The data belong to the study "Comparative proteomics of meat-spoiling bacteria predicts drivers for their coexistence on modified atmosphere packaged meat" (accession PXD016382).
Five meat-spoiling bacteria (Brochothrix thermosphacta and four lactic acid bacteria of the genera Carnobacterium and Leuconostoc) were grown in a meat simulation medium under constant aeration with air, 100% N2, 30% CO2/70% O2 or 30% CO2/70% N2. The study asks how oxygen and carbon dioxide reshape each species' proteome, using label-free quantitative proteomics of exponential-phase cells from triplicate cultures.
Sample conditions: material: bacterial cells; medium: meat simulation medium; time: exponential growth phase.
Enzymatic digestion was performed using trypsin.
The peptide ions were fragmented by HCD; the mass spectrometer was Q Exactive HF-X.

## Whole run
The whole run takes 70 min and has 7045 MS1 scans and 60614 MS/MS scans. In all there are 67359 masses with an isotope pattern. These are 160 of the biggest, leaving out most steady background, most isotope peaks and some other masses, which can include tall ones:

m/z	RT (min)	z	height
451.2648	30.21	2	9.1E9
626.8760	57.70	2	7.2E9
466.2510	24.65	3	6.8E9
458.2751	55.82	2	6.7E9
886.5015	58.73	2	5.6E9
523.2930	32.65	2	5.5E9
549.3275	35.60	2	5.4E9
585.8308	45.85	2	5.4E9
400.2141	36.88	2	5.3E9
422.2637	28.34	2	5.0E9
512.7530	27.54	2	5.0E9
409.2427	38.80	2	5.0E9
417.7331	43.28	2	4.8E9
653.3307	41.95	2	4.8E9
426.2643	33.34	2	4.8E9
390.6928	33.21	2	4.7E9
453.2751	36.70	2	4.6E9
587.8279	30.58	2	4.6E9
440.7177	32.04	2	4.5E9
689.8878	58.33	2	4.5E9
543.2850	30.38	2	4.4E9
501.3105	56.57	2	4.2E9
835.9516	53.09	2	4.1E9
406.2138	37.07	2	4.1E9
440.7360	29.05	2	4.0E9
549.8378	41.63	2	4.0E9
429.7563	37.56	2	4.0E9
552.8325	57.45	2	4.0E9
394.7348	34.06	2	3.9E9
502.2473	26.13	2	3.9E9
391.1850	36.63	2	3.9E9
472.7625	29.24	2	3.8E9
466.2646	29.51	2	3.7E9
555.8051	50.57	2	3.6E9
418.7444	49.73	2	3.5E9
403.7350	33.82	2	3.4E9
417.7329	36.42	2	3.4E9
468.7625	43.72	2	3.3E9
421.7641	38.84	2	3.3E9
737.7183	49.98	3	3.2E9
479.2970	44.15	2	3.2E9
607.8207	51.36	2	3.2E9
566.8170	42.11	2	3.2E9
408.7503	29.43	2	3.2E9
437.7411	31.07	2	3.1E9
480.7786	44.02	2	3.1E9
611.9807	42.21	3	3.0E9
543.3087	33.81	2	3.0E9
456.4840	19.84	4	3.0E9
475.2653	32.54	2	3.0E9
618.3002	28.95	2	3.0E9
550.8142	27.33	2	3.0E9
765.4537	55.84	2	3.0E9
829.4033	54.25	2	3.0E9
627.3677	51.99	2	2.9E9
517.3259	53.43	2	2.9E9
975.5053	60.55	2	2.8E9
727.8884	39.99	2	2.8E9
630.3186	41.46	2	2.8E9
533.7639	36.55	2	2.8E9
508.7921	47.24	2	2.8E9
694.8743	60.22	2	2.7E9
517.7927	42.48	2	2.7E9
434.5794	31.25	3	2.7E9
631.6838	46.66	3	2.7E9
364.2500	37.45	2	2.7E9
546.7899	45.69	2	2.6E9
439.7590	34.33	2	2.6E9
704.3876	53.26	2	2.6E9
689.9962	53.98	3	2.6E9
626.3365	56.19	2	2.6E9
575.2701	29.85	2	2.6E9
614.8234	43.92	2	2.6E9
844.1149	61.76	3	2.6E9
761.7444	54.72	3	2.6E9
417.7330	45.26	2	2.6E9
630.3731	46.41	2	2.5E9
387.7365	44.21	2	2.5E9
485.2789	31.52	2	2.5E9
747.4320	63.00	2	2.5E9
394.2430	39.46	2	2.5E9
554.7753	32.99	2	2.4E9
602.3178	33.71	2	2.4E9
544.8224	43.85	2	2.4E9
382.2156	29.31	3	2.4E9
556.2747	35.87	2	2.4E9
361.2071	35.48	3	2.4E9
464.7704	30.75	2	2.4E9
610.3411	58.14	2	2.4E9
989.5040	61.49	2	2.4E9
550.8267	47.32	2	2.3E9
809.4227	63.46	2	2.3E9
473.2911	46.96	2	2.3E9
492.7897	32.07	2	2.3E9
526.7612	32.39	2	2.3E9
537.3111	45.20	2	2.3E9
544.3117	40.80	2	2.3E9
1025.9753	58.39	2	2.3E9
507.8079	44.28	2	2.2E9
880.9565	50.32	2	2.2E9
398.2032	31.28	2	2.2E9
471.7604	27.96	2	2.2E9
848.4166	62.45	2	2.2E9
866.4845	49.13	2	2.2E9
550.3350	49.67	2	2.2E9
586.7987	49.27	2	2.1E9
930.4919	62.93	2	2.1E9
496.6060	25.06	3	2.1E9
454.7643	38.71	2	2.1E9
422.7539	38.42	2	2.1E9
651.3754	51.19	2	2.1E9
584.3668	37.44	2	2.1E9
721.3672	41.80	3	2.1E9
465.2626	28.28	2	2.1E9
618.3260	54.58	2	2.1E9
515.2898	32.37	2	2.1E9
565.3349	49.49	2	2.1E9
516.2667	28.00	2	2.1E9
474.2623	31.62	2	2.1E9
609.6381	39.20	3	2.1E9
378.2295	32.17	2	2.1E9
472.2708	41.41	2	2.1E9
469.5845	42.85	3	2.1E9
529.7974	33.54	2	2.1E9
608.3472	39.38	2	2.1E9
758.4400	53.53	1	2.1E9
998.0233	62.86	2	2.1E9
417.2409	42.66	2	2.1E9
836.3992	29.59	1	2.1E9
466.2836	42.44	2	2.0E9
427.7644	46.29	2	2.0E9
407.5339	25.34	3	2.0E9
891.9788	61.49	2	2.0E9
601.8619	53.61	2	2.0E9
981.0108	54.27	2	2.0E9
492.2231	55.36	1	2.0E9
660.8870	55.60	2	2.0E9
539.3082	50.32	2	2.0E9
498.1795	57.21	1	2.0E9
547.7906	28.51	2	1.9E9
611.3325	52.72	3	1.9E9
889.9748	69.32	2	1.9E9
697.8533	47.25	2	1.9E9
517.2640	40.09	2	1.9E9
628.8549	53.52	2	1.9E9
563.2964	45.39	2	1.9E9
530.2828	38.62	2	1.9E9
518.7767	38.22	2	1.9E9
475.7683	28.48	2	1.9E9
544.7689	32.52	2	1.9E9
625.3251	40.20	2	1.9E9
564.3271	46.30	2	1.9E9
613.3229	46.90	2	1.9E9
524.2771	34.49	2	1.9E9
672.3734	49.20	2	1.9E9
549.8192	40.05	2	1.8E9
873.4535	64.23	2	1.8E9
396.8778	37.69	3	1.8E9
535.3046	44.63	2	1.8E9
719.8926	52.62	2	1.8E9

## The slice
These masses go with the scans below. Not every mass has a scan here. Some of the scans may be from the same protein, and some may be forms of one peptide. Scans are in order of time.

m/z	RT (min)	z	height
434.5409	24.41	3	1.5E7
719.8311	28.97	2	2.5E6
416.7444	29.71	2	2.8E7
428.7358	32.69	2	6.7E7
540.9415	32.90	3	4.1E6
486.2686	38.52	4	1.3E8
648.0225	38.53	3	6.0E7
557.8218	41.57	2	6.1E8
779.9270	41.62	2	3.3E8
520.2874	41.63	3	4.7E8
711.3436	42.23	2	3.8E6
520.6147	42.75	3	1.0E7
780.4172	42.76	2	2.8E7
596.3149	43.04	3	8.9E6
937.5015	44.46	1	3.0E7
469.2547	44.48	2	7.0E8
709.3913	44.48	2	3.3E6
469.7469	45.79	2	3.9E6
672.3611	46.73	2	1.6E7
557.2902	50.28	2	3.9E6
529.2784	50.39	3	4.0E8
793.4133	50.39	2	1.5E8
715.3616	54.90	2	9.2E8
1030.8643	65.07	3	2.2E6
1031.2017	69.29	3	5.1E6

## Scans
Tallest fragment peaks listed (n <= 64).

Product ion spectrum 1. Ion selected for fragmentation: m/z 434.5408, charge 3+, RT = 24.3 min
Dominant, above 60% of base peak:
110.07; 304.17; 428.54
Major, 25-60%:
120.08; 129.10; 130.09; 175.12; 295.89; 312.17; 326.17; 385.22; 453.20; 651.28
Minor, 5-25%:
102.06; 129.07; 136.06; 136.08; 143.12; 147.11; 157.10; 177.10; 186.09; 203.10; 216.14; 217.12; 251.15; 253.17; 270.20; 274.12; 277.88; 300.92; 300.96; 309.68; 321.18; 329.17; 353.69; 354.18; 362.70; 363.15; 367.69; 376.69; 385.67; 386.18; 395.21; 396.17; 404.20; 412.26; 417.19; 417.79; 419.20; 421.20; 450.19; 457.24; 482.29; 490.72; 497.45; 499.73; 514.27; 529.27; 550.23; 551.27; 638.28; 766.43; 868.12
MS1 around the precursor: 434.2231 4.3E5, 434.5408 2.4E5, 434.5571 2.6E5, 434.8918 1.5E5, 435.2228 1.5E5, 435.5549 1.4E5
Top hit: LRN[Deamidated]EHTMDER
ID confidence: 0.99
Protein: Small ribosomal subunit protein uS7 (rpsG, A0A9Q3XSI5)
Interpreted peaks: 102.06 imm E | 110.07 imm H | 175.12 y_1 | 253.17 b_2-NH3 | 270.20 b_2 | 304.17 y_2 | 326.17 b_5 2+ | 367.69 b_6-H2O 2+ | 376.69 b_6 2+ | 385.22 b_3 | 385.67 y_6-H2O 2+ | 419.20 y_3 | 428.54 p-H2O 3+ | 450.19 y_7-H2O 2+ | 490.72 b_8-H2O 2+ | 499.73 b_8 2+ | 514.27 b_4 | 550.23 y_4 | 651.28 y_5

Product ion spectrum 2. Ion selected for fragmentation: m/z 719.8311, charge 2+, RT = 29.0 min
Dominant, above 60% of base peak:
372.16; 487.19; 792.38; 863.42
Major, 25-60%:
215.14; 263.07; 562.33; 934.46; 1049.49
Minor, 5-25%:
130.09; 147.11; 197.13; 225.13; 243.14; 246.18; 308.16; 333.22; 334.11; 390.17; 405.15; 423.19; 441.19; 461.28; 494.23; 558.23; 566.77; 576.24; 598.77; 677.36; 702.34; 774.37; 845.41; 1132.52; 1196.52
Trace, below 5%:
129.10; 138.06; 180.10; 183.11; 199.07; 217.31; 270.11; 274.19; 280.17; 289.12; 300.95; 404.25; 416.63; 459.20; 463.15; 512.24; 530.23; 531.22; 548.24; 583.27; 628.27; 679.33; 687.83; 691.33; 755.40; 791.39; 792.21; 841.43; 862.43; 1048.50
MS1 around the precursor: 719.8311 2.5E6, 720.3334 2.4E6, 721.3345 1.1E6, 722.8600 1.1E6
Top hit: EIM[Oxidation]DAAN[Deamidated]DTGASVK
ID confidence: 0.99
Protein: Small ribosomal subunit protein uS7 (rpsG, A0A9Q3XSI5)
Interpreted peaks: 129.10 y_1-H2O | 130.09 y_1-NH3 | 147.11 y_1 | 215.14 a_2 | 225.13 b_2-H2O | 243.14 b_2 | 246.18 y_2 | 263.07 M[Oxidation]D internal | 333.22 y_3 | 334.11 M[Oxidation]DA internal | 372.16 b_3-H2O | 390.17 b_3 | 404.25 y_4 | 405.15 M[Oxidation]DAA internal | 461.28 y_5 | 487.19 b_4-H2O | 548.24 a_5 | 558.23 b_5-H2O | 562.33 y_6 | 566.77 y_12-CH4SO 2+ | 576.24 b_5 | 598.77 y_12 2+ | 677.36 y_7 | 687.83 p-CH4SO 2+ | 774.37 y_8-H2O | 792.38 y_8 | 845.41 y_9-H2O | 863.42 y_9 | 934.46 y_10 | 1049.49 y_11 | 1132.52 y_12-CH4SO | 1196.52 y_12

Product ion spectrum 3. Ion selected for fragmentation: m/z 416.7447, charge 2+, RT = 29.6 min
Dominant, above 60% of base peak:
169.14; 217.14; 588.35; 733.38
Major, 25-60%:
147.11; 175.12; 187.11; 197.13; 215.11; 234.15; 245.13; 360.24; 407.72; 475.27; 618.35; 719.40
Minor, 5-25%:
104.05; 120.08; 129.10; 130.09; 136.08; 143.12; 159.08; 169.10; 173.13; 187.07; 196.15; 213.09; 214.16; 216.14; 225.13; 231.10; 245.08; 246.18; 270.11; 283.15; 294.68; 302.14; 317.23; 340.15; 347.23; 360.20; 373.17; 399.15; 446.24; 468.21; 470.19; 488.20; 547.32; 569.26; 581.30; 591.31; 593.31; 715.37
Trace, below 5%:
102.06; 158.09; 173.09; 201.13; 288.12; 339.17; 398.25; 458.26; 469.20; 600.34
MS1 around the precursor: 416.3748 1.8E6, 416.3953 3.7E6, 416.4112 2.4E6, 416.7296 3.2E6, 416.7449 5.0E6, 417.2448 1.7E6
Top hit: LMLDGKR
ID confidence: 0.95
Protein: Small ribosomal subunit protein uS7 (rpsG, A0A9Q3XSI5)
Interpreted peaks: 104.05 imm M | 158.09 y_1-NH3 | 175.12 y_1 | 217.14 a_2 | 245.13 b_2 | 294.68 y_5 2+ | 360.20 y_6 2+ | 360.24 y_3 | 475.27 y_4 | 588.35 y_5 | 719.40 y_6

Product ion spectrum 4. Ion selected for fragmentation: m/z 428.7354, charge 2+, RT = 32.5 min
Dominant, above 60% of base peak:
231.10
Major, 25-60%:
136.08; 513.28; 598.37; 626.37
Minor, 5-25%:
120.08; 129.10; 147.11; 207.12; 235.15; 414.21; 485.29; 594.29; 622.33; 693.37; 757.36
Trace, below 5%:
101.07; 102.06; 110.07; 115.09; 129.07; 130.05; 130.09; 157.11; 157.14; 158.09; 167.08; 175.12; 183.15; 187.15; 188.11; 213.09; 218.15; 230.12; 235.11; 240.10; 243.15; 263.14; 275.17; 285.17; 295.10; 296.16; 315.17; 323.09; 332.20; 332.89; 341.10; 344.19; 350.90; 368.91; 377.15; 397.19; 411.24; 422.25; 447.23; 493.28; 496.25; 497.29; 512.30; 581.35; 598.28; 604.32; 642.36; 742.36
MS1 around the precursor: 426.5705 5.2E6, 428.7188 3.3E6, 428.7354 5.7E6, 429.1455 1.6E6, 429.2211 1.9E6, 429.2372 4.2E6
Top hit: RQEVLPD
ID confidence: 0.75
Protein: Small ribosomal subunit protein uS7 (rpsG, A0A9Q3XSI5), if the peptide is right
Interpreted peaks: 101.07 imm Q | 102.06 imm E | 213.09 y_2-H2O | 231.10 y_2 | 285.17 b_2 | 344.19 y_3 | 397.19 b_3-NH3 | 414.21 b_3 | 485.29 a_4 | 496.25 b_4-NH3 | 513.28 b_4 | 598.37 a_5 | 626.37 b_5

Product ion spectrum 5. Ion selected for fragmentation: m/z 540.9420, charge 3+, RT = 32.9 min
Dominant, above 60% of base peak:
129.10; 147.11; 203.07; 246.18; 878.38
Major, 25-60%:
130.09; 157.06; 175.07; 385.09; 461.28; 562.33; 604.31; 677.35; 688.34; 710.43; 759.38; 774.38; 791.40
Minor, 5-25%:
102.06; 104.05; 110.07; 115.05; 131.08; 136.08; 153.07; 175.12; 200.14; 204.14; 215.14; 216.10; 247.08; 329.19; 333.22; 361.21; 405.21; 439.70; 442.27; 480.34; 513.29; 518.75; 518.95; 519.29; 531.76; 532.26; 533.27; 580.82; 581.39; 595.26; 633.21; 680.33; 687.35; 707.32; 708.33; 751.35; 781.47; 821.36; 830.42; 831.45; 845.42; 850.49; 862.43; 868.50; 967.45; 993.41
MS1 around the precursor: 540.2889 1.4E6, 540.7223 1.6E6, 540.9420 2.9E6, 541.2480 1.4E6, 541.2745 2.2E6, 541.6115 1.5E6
Relative to scan 2, the neutral mass is about 182.16 Da heavier. Shared peaks include that scan's y_1, y_2, y_3, y_5, y_6 and y_7.
Top hit: AKEIMDAANDTGASVK
ID confidence: 0.99
Protein: Small ribosomal subunit protein uS7 (rpsG, A0A9Q3XSI5)
Interpreted peaks: 102.06 imm E | 104.05 imm M | 129.10 y_1-H2O | 130.09 y_1-NH3 | 147.11 y_1 | 200.14 b_2 | 216.10 GAS internal | 246.18 y_2 | 329.19 b_3 | 333.22 y_3 | 442.27 b_4 | 461.28 y_5 | 562.33 y_6 | 677.35 y_7 | 688.34 b_6 | 759.38 b_7 | 774.38 y_8-NH3 | 791.40 y_8 | 830.42 b_8 | 845.42 y_9-NH3

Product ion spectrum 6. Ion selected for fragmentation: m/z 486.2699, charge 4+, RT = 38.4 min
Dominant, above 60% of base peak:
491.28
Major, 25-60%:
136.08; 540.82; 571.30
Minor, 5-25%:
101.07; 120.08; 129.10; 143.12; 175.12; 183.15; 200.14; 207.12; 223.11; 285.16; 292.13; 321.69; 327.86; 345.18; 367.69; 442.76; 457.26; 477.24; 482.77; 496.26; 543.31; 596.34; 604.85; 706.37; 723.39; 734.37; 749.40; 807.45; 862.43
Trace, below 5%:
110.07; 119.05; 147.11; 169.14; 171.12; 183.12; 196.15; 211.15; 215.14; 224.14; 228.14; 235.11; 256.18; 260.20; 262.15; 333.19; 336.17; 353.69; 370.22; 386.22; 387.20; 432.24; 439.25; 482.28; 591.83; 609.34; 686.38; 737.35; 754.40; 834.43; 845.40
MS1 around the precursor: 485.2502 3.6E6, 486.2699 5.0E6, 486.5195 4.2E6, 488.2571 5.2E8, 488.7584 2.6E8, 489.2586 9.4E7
Top hit: RVGGSNYQVPIEVRPDR
ID confidence: 0.99
Protein: Small ribosomal subunit protein uS7 (rpsG, A0A9Q3XSI5)
Interpreted peaks: 101.07 imm Q | 120.08 b_2-NH3 2+ | 136.08 imm Y | 175.12 y_1 | 183.15 PI-CO internal | 200.14 QV-CO internal | 211.15 PI internal | 228.14 QV internal | 256.18 b_2 | 292.13 YQ internal | 321.69 y_5 2+ | 327.86 y_8 3+ | 367.69 b_7 2+ | 370.22 b_4 | 386.22 y_6 2+ | 387.20 y_3 | 439.25 b_5-H2O | 442.76 y_7 2+ | 457.26 b_5 | 482.28 y_8-H2O 2+ | 482.77 y_8-NH3 2+ | 491.28 y_8 2+ | 540.82 y_9 2+ | 543.31 y_4 | 571.30 b_6 | 596.34 y_10-NH3 2+ | 604.85 y_10 2+ | 686.38 y_11 2+ | 706.37 a_7 | 734.37 b_7 | 754.40 y_6-NH3 | 834.43 a_8 | 845.40 b_8-NH3 | 862.43 b_8

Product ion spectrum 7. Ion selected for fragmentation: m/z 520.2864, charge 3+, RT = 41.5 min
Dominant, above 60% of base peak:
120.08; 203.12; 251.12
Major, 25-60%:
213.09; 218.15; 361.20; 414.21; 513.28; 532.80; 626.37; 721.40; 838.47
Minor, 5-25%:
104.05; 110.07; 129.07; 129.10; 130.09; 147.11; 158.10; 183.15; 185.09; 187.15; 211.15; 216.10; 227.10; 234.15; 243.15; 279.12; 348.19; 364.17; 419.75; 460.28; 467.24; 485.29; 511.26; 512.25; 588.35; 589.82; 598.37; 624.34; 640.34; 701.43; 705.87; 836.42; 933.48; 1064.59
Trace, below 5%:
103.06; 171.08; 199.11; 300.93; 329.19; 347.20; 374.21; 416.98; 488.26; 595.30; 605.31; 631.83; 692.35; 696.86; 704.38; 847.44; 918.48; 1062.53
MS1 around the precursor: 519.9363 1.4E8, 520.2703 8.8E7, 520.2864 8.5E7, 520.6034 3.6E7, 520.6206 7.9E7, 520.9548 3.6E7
Top hit: RQEVLPDPIYNSK
ID confidence: 0.99
Protein: Small ribosomal subunit protein uS7 (rpsG, A0A9Q3XSI5)
Interpreted peaks: 129.10 y_1-H2O | 130.09 y_1-NH3 | 147.11 y_1 | 234.15 y_2 | 348.19 y_3 | 361.20 y_6 2+ | 374.21 PIY internal | 414.21 b_3 | 467.24 y_8 2+ | 485.29 a_4 | 488.26 PIYN internal | 511.26 y_4 | 513.28 b_4 | 598.37 a_5 | 624.34 y_5 | 626.37 b_5 | 704.38 y_6-NH3 | 721.40 y_6 | 836.42 y_7 | 918.48 b_8-NH3 | 933.48 y_8
Likely interfering peptide: FMTNPEHIQIEAK (3+), giving 218.15 y_2 | 279.12 b_2 | 347.20 y_3 | 460.28 y_4 | 701.43 y_6 | 1064.59 y_9

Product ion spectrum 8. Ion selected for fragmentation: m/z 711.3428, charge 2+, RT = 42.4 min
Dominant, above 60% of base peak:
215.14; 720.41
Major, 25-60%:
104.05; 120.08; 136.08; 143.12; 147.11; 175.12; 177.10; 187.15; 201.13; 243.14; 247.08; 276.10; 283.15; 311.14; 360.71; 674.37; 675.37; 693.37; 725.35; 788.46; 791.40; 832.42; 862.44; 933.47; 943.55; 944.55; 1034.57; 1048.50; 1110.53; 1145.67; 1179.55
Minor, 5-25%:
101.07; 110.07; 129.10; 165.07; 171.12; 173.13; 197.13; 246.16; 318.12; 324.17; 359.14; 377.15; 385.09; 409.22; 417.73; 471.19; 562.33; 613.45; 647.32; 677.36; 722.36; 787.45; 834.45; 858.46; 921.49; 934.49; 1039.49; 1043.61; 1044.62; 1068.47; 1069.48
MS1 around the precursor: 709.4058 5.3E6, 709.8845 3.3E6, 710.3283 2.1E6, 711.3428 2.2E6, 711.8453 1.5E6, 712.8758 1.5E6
Compared with scan 5, the neutral mass is about 199.13 Da lighter. Shared peaks include that scan's y_1, y_6, y_7 and y_8. Moved by the same mass: scan 5's b_4 to 243.14 (b_2 here).
Top hit: EIMDAANDTGASVK
ID confidence: 0.99
Protein: Small ribosomal subunit protein uS7 (rpsG, A0A9Q3XSI5)
Interpreted peaks: 104.05 imm M | 129.10 y_1-H2O | 147.11 y_1 | 215.14 a_2 | 243.14 b_2 | 318.12 MDA internal | 471.19 b_4-H2O | 562.33 y_6 | 677.36 y_7 | 791.40 y_8 | 862.44 y_9 | 933.47 y_10 | 1048.50 y_11 | 1179.55 y_12
Likely interfering peptide: M[Oxidation]QTVGVIGTGNIGR (2+), giving 175.12 y_1 | 276.10 b_2 | 377.15 b_3 | 674.37 y_7 | 787.45 y_8 | 943.55 y_10

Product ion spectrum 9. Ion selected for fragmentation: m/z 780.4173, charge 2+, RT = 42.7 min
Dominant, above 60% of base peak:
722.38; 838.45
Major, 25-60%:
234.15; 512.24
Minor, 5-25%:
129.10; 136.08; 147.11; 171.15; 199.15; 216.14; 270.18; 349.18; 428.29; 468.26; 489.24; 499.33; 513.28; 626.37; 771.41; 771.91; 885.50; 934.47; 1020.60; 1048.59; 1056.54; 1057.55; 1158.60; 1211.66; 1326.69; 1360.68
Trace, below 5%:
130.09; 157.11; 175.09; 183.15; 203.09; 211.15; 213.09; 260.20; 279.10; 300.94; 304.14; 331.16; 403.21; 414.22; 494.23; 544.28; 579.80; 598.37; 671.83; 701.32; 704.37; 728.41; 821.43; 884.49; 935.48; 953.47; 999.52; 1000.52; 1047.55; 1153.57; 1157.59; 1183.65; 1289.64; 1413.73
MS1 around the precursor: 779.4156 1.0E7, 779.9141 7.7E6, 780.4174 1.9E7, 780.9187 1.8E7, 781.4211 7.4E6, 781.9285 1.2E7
Compared with scan 7, the neutral mass is about 0.98 Da heavier. Recurring here: that scan's b_3, b_4, b_5, y_1 and y_2. Moved by the same mass: that scan's y_3 to 349.18, y_4 to 512.24, y_6 to 722.38, y_8 to 934.47.
Top hit: RQEVLPDPIYN[Deamidated]SK
ID confidence: 0.99
Protein: Small ribosomal subunit protein uS7 (rpsG, A0A9Q3XSI5)
Interpreted peaks: 129.10 y_1-H2O | 130.09 y_1-NH3 | 136.08 imm Y | 147.11 y_1 | 183.15 LP-CO internal | 211.15 LP internal | 213.09 PD internal | 216.14 y_2-H2O | 234.15 y_2 | 279.10 YN[Deamidated] internal | 331.16 y_3-H2O | 349.18 y_3 | 414.22 b_3 | 468.26 b_8 2+ | 489.24 DPIY internal | 494.23 y_4-H2O | 512.24 y_4 | 513.28 b_4 | 598.37 a_5 | 626.37 b_5 | 701.32 PDPIYN[Deamidated] internal | 704.37 y_6-H2O | 722.38 y_6 | 771.41 p-H2O 2+ | 771.91 p-NH3 2+ | 821.43 b_7-NH3 | 838.45 b_7 | 934.47 y_8 | 1020.60 a_9 | 1047.55 y_9 | 1048.59 b_9 | 1211.66 b_10 | 1326.69 b_11 | 1413.73 b_12

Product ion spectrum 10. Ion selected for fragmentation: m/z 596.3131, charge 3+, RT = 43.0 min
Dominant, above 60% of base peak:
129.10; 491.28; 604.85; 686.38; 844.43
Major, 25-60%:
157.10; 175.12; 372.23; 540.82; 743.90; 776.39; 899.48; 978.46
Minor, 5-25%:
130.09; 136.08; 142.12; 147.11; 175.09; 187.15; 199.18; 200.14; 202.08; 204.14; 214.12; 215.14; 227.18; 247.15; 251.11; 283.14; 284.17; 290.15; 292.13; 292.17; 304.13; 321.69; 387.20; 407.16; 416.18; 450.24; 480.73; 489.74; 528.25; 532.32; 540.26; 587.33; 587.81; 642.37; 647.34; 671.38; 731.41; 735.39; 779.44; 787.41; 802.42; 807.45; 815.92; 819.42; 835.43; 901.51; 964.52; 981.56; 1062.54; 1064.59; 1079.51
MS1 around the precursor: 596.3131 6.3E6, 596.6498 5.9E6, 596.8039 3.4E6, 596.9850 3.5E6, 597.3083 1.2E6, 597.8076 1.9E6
Against scan 6, this peptide measures about 155.13 Da lighter. Shared peaks include scan 6's y_1, y_3, y_5 2+, y_8 2+, y_9 2+, y_10 2+ and y_11 2+.
Top hit: VGGSN[Deamidated]YQVPIEVRPDR
ID confidence: 0.99
Protein: Small ribosomal subunit protein uS7 (rpsG, A0A9Q3XSI5)
Interpreted peaks: 129.10 a_2 | 136.08 imm Y | 157.10 b_2 | 175.12 y_1 | 202.08 GGS internal | 214.12 b_3 | 283.14 b_4-H2O | 290.15 y_2 | 292.13 YQ internal | 321.69 y_5 2+ | 387.20 y_3 | 407.16 N[Deamidated]YQ internal | 416.18 b_5 | 491.28 y_8 2+ | 540.82 y_9 2+ | 604.85 y_10 2+ | 642.37 y_5 | 686.38 y_11 2+ | 735.39 y_12-NH3 2+ | 743.90 y_12 2+ | 787.41 y_13 2+ | 815.92 y_14 2+ | 835.43 y_15-H2O 2+ | 844.43 y_15 2+ | 964.52 y_8-NH3 | 981.56 y_8

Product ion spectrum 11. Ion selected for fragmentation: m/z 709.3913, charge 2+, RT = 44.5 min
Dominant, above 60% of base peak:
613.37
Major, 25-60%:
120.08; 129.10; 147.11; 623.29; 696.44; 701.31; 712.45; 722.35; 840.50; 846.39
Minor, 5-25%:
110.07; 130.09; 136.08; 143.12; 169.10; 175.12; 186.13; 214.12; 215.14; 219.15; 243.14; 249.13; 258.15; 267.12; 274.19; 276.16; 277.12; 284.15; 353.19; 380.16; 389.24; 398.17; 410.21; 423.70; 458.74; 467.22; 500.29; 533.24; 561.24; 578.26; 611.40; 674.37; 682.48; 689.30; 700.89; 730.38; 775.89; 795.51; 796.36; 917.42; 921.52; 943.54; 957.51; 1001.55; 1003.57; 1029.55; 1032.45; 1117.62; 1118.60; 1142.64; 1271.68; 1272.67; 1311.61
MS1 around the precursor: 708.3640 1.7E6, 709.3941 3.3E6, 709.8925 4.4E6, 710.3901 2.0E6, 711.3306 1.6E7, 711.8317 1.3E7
Top hit: VGGSNYQVPIEVR
ID confidence: 0.90
Protein: Small ribosomal subunit protein uS7 (rpsG, A0A9Q3XSI5)
Interpreted peaks: 129.10 a_2 | 136.08 imm Y | 175.12 y_1 | 186.13 a_3 | 214.12 b_3 | 274.19 y_2 | 398.17 b_5-NH3 | 561.24 b_6-NH3 | 578.26 b_6 | 613.37 y_5 | 689.30 b_7-NH3 | 712.45 y_6 | 840.50 y_7 | 1003.57 y_8 | 1117.62 y_9
Likely interfering peptide: RSYTDVPPLLEK (2+), giving 147.11 y_1 | 276.16 y_2 | 389.24 y_3 | 623.29 b_5 | 696.44 y_6 | 722.35 b_6 | 795.51 y_7 | 1029.55 b_9 | 1142.64 b_10 | 1271.68 b_11

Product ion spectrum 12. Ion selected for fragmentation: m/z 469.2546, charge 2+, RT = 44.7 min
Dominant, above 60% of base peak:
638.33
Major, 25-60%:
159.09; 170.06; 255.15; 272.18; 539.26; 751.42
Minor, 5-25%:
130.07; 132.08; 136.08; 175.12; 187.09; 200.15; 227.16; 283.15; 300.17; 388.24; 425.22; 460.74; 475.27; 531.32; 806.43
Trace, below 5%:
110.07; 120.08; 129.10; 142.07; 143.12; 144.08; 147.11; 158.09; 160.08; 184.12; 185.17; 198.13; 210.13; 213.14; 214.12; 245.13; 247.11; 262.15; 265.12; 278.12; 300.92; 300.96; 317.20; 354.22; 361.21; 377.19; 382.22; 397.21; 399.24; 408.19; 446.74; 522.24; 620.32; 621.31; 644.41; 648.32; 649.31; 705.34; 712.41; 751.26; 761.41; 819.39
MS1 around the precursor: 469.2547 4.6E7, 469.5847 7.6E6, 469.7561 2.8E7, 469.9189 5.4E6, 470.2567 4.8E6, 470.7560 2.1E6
Top hit: WLVNYSR
ID confidence: 0.99
Protein: Small ribosomal subunit protein uS7 (rpsG, A0A9Q3XSI5)
Interpreted peaks: 136.08 imm Y | 158.09 y_1-NH3 | 159.09 imm W | 175.12 y_1 | 214.12 VN internal | 245.13 y_2-NH3 | 262.15 y_2 | 272.18 a_2 | 278.12 NY internal | 300.17 b_2 | 399.24 b_3 | 408.19 y_3-NH3 | 425.22 y_3 | 460.74 p-NH3 2+ | 522.24 y_4-NH3 | 539.26 y_4 | 620.32 y_5-H2O | 621.31 y_5-NH3 | 638.33 y_5 | 751.42 y_6
Likely interfering peptide: GIHSFYNLSAAAR (3+), giving 317.20 y_3 | 388.24 y_4 | 475.27 y_5 | 819.39 b_7

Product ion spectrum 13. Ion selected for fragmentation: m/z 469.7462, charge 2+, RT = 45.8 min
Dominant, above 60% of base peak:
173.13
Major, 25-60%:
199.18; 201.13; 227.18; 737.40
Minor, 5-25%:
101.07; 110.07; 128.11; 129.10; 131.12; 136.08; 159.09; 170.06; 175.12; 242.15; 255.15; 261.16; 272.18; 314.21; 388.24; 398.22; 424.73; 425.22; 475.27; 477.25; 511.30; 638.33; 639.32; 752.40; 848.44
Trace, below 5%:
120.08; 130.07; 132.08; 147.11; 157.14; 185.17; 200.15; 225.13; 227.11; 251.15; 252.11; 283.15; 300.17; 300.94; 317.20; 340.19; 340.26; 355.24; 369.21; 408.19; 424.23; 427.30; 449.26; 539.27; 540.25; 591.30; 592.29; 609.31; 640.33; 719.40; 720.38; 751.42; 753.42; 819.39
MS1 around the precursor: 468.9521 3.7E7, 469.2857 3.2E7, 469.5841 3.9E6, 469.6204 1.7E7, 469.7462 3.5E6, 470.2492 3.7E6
Compared with scan 12, the neutral mass is about 0.98 Da heavier. The peaks in common include scan 12's b_2, y_1 and y_3. Moved by the same mass: scan 12's y_4 to 540.25, y_5 to 639.32, y_6 to 752.40.
Top hit: WLVN[Deamidated]YSR
ID confidence: 0.85
Protein: Small ribosomal subunit protein uS7 (rpsG, A0A9Q3XSI5)
Interpreted peaks: 136.08 imm Y | 159.09 imm W | 175.12 y_1 | 272.18 a_2 | 300.17 b_2 | 408.19 y_3-NH3 | 425.22 y_3 | 540.25 y_4 | 639.32 y_5 | 752.40 y_6

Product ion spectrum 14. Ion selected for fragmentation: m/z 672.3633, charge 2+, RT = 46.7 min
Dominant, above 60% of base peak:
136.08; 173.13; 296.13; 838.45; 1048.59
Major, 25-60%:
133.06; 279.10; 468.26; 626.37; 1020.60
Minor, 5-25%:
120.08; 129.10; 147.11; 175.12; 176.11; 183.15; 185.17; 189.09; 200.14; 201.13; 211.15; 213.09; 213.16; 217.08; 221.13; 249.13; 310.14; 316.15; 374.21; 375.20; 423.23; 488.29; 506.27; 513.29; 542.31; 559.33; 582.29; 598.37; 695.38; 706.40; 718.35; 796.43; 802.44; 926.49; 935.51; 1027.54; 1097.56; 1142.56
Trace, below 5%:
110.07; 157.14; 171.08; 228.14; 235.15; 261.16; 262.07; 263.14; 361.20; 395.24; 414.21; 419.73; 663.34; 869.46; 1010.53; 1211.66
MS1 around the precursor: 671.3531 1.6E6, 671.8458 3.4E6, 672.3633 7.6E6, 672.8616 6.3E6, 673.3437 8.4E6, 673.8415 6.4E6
Relative to scan 7, this peptide measures about 215.13 Da lighter. Recurring here: that scan's b_3, b_4 and b_5. Moved by the same mass: scan 7's y_3 to 133.06 (y_1 here), y_4 to 296.13 (y_2 here), y_6 to 506.27 (y_4 here), y_8 to 718.35 (y_6 here).
Top hit: RQEVLPDPIYN
ID confidence: 0.99
Protein: Small ribosomal subunit protein uS7 (rpsG, A0A9Q3XSI5)
Interpreted peaks: 133.06 y_1 | 136.08 imm Y | 183.15 LP-CO internal | 185.17 VL-CO internal | 211.15 LP internal | 213.09 PD internal | 213.16 VL internal | 279.10 y_2-NH3 | 296.13 y_2 | 310.14 PDP internal | 374.21 PIY internal | 414.21 b_3 | 419.73 b_7 2+ | 423.23 LPDP internal | 468.26 b_8 2+ | 506.27 y_4 | 513.29 b_4 | 598.37 a_5 | 626.37 b_5 | 706.40 b_6-NH3 | 718.35 y_6 | 838.45 b_7 | 935.51 b_8 | 1020.60 a_9 | 1048.59 b_9 | 1211.66 b_10

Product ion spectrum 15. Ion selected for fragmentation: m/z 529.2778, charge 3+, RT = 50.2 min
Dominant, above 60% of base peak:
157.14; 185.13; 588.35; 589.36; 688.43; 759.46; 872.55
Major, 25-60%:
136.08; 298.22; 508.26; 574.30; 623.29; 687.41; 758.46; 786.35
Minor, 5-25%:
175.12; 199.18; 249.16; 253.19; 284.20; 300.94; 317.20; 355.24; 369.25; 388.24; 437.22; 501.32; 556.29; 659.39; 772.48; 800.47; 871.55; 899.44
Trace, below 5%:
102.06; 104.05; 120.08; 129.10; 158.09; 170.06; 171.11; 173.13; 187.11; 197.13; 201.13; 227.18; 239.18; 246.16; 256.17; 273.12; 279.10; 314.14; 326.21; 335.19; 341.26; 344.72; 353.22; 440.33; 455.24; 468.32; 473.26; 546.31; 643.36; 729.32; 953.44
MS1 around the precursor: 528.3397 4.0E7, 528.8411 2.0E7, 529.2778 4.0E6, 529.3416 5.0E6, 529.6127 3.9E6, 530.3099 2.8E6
Top hit: RGTASTILYDAFDR
ID confidence: 0.99
Protein: Small ribosomal subunit protein uS7 (rpsG, A0A9Q3XSI5)
Interpreted peaks: 120.08 imm F | 136.08 imm Y | 158.09 b_3 2+ | 175.12 y_1 | 273.12 y_2-NH3 | 335.19 b_7-H2O 2+ | 437.22 y_3 | 455.24 b_5-H2O | 473.26 b_5 | 508.26 y_4 | 546.31 a_6 | 556.29 b_6-H2O | 574.30 b_6 | 623.29 y_5 | 772.48 a_8 | 786.35 y_6 | 800.47 b_8 | 899.44 y_7

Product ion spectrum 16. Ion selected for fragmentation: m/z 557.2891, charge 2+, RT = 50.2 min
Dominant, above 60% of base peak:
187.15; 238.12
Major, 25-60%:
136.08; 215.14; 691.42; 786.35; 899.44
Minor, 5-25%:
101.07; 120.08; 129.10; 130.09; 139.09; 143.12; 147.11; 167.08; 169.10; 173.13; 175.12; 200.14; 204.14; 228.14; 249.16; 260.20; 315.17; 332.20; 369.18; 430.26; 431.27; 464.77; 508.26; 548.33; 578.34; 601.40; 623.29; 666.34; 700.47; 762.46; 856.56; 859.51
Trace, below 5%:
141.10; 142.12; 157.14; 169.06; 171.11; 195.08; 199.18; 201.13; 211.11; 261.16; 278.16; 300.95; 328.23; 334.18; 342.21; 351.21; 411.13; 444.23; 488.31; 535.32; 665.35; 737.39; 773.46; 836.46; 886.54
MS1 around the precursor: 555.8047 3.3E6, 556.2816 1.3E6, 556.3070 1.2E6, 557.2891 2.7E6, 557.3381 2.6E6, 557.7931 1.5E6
Against scan 15, this peptide measures about 472.25 Da lighter. Recurring here: that scan's y_1, y_4, y_5, y_6 and y_7. Shifted by that mass: scan 15's b_8 to 328.23 (b_3 here).
Top hit: TILYDAFDR
ID confidence: 0.99
Protein: Small ribosomal subunit protein uS7 (rpsG, A0A9Q3XSI5)
Interpreted peaks: 120.08 imm F | 136.08 imm Y | 175.12 y_1 | 187.15 a_2 | 215.14 b_2 | 328.23 b_3 | 508.26 y_4 | 623.29 y_5 | 786.35 y_6 | 899.44 y_7

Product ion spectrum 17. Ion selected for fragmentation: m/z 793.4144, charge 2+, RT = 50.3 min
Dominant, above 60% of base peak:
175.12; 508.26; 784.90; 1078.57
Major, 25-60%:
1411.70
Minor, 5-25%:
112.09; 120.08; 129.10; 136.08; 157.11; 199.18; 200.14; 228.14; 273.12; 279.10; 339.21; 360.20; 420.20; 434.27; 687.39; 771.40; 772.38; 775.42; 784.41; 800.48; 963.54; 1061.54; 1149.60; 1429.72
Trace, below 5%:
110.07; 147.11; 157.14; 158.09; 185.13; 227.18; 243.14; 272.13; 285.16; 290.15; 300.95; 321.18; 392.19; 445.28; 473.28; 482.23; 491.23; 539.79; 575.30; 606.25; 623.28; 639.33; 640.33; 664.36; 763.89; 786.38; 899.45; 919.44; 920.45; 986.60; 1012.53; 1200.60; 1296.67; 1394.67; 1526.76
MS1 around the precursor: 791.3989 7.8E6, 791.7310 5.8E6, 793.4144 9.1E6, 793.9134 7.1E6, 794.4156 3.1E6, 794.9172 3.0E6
Same neutral mass as scan 15, at another charge and at about the same time. Shared peaks include scan 15's b_8, y_1, y_4 and y_5.
Top hit: RGTASTILYDAFDR
ID confidence: 0.99
Protein: Small ribosomal subunit protein uS7 (rpsG, A0A9Q3XSI5)
Interpreted peaks: 112.09 imm R-NH3 | 120.08 imm F | 136.08 imm Y | 157.11 y_1-H2O | 158.09 y_1-NH3 | 175.12 y_1 | 199.18 IL-CO internal | 227.18 IL internal | 273.12 y_2-NH3 | 279.10 YD internal | 290.15 y_2 | 392.19 LYD internal | 420.20 y_3-NH3 | 491.23 y_4-NH3 | 508.26 y_4 | 539.79 b_10 2+ | 575.30 b_11 2+ | 606.25 y_5-NH3 | 623.28 y_5 | 640.33 b_12-NH3 2+ | 687.39 b_7 | 784.41 p-H2O 2+ | 784.90 p-NH3 2+ | 800.48 b_8 | 963.54 b_9 | 1012.53 y_8 | 1061.54 b_10-NH3 | 1078.57 b_10 | 1149.60 b_11 | 1200.60 y_10 | 1296.67 b_12 | 1394.67 b_13-NH3 | 1411.70 b_13 | 1429.72 y_13

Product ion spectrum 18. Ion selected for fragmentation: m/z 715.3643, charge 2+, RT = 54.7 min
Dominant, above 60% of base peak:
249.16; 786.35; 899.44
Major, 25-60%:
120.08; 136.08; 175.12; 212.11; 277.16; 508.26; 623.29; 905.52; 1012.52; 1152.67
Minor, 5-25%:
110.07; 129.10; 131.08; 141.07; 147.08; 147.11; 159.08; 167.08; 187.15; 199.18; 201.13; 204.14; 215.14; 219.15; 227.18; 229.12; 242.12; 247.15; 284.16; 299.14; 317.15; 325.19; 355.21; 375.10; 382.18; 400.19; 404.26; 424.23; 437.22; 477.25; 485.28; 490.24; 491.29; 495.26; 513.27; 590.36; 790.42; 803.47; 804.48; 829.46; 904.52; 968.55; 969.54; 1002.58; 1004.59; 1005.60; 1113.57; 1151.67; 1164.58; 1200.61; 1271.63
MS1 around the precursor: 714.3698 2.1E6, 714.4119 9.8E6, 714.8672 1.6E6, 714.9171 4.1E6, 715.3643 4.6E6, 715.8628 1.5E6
Relative to scan 15, this peptide measures about 156.10 Da lighter. Recurring here: that scan's y_1, y_3, y_4, y_5, y_6 and y_7. Moved by the same mass: that scan's b_5 to 317.15 (b_4 here).
Top hit: GTASTILYDAFDR
ID confidence: 0.99
Protein: Small ribosomal subunit protein uS7 (rpsG, A0A9Q3XSI5)
Interpreted peaks: 120.08 imm F | 131.08 a_2 | 136.08 imm Y | 141.07 b_2-H2O | 159.08 b_2 | 175.12 y_1 | 187.15 TI-CO internal | 199.18 IL-CO internal | 212.11 b_3-H2O | 215.14 TI internal | 227.18 IL internal | 299.14 b_4-H2O | 317.15 b_4 | 400.19 b_5-H2O | 437.22 y_3 | 508.26 y_4 | 513.27 b_6-H2O | 623.29 y_5 | 786.35 y_6 | 899.44 y_7 | 1012.52 y_8 | 1113.57 y_9 | 1200.61 y_10
Likely interfering peptide: YIFVTGGVVSSLGK (2+), giving 147.11 y_1 | 204.14 y_2 | 277.16 b_2 | 404.26 y_4 | 424.23 b_3 | 491.29 y_5 | 590.36 y_6 | 803.47 y_9 | 904.52 y_10

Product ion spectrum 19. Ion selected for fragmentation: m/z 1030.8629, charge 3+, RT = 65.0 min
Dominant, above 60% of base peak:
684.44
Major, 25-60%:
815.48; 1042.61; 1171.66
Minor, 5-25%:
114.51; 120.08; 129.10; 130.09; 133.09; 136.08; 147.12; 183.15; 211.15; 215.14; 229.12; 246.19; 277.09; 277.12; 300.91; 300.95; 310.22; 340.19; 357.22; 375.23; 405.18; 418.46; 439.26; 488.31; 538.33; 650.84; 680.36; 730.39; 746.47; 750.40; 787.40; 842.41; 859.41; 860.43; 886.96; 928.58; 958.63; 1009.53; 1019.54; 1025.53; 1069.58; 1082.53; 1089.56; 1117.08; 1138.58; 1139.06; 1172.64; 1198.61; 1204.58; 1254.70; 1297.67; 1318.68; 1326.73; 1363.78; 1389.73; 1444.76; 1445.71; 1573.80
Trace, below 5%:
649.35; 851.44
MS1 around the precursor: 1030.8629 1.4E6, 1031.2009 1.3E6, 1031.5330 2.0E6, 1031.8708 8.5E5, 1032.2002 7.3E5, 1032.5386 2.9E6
Top hit: IKESTGNEPLEVFEQAM[Oxidation]ENIMPVLEVK
ID confidence: 0.99
Protein: Small ribosomal subunit protein uS7 (rpsG, A0A9Q3XSI5)
Interpreted peaks: 120.08 imm F | 129.10 y_1-H2O | 130.09 y_1-NH3 | 147.12 y_1 | 183.15 PL-CO internal | 211.15 PL internal | 229.12 EV internal | 246.19 y_2 | 277.09 M[Oxidation]E internal | 277.12 FE internal | 310.22 PVL internal | 340.19 EPL internal | 357.22 y_3-H2O | 375.23 y_3 | 405.18 FEQ internal | 439.26 PLEV internal | 488.31 y_4 | 538.33 PVLEV internal | 649.35 b_12 2+ | 650.84 y_11-H2O 2+ | 684.44 y_6 | 730.39 b_7 | 750.40 y_13-H2O 2+ | 787.40 b_14 2+ | 815.48 y_7 | 886.96 b_16 2+ | 1009.53 p-CH4SO 3+ | 1042.61 y_9 | 1069.58 b_10 | 1171.66 y_10 | 1198.61 b_11 | 1254.70 y_11-CH4SO | 1297.67 b_12 | 1318.68 y_11 | 1389.73 y_12 | 1444.76 b_13 | 1573.80 b_14

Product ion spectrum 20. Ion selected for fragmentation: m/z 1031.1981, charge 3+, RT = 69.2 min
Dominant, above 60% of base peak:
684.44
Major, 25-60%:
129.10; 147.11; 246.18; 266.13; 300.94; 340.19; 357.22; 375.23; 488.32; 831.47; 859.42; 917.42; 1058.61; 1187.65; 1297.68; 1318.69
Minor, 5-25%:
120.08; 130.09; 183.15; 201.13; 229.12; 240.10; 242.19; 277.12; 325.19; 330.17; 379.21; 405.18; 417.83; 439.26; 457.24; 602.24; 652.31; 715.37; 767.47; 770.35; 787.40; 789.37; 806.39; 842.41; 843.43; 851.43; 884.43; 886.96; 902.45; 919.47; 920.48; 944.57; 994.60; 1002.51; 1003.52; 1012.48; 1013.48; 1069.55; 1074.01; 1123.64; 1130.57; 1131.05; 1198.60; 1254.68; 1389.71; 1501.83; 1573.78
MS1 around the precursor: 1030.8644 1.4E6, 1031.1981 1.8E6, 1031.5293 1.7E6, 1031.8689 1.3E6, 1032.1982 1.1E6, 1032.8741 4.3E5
Top hit: IKESTGNEPLEVFEQAMENIM[Oxidation]PVLEVK isolated at M+1
ID confidence: 0.99
Protein: Small ribosomal subunit protein uS7 (rpsG, A0A9Q3XSI5)
Interpreted peaks: 120.08 imm F | 129.10 y_1-H2O | 130.09 y_1-NH3 | 147.11 y_1 | 201.13 EV-CO internal | 229.12 EV internal | 242.19 b_2 | 246.18 y_2 | 277.12 FE internal | 340.19 EPL internal | 357.22 y_3-H2O | 375.23 y_3 | 405.18 FEQ internal | 439.26 PLEV internal | 488.32 y_4 | 684.44 y_6 | 715.37 PLEVFE internal | 767.47 y_7-CH4SO | 787.40 b_14 2+ | 831.47 y_7 | 842.41 b_8-NH3 | 851.43 b_15 2+ | 859.42 b_8 | 886.96 b_16 2+ | 944.57 y_8 | 994.60 y_9-CH4SO | 1002.51 y_17-H2O 2+ | 1058.61 y_9 | 1069.55 b_10 | 1074.01 b_19 2+ | 1130.57 b_20 2+ | 1187.65 y_10 | 1198.60 b_11 | 1297.68 b_12 | 1318.69 y_11 | 1389.71 y_12 | 1573.78 b_14

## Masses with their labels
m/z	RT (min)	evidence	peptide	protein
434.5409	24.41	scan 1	LRN[Deamidated]EHTMDER	rpsG
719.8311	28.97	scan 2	EIM[Oxidation]DAAN[Deamidated]DTGASVK	rpsG
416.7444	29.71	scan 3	LMLDGKR	rpsG
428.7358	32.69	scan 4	RQEVLPD (uncertain)	rpsG, if the peptide is right
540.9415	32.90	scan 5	AKEIMDAANDTGASVK	rpsG
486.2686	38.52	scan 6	RVGGSNYQVPIEVRPDR	rpsG
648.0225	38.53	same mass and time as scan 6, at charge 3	RVGGSNYQVPIEVRPDR	rpsG
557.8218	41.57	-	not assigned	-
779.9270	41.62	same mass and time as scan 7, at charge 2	RQEVLPDPIYNSK	rpsG
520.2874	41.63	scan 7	RQEVLPDPIYNSK	rpsG
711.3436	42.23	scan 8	EIMDAANDTGASVK	rpsG
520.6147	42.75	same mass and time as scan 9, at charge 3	RQEVLPDPIYN[Deamidated]SK	rpsG
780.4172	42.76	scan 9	RQEVLPDPIYN[Deamidated]SK	rpsG
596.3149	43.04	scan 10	VGGSN[Deamidated]YQVPIEVRPDR	rpsG
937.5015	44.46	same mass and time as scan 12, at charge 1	WLVNYSR	rpsG
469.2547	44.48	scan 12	WLVNYSR	rpsG
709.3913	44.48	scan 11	VGGSNYQVPIEVR	rpsG
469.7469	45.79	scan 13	WLVN[Deamidated]YSR	rpsG
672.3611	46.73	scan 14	RQEVLPDPIYN	rpsG
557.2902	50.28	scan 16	TILYDAFDR	rpsG
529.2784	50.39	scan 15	RGTASTILYDAFDR	rpsG
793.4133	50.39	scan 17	RGTASTILYDAFDR	rpsG
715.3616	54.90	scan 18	GTASTILYDAFDR	rpsG
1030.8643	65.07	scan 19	IKESTGNEPLEVFEQAM[Oxidation]ENIMPVLEVK	rpsG
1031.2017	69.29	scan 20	IKESTGNEPLEVFEQAMENIM[Oxidation]PVLEVK isolated at M+1	rpsG

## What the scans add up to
- Scans 1, 2, 3, 5, 6, 7, 8, 9, 10, 11, 12, 13, 14, 15, 16, 17, 18, 19 and 20: 14 peptides of Small ribosomal subunit protein uS7 (rpsG, A0A9Q3XSI5). These scans cover residues 9-21, 30-76, 79-95, 103-119 and 121-136 of its 156 residues. Scan 4 may belong here too.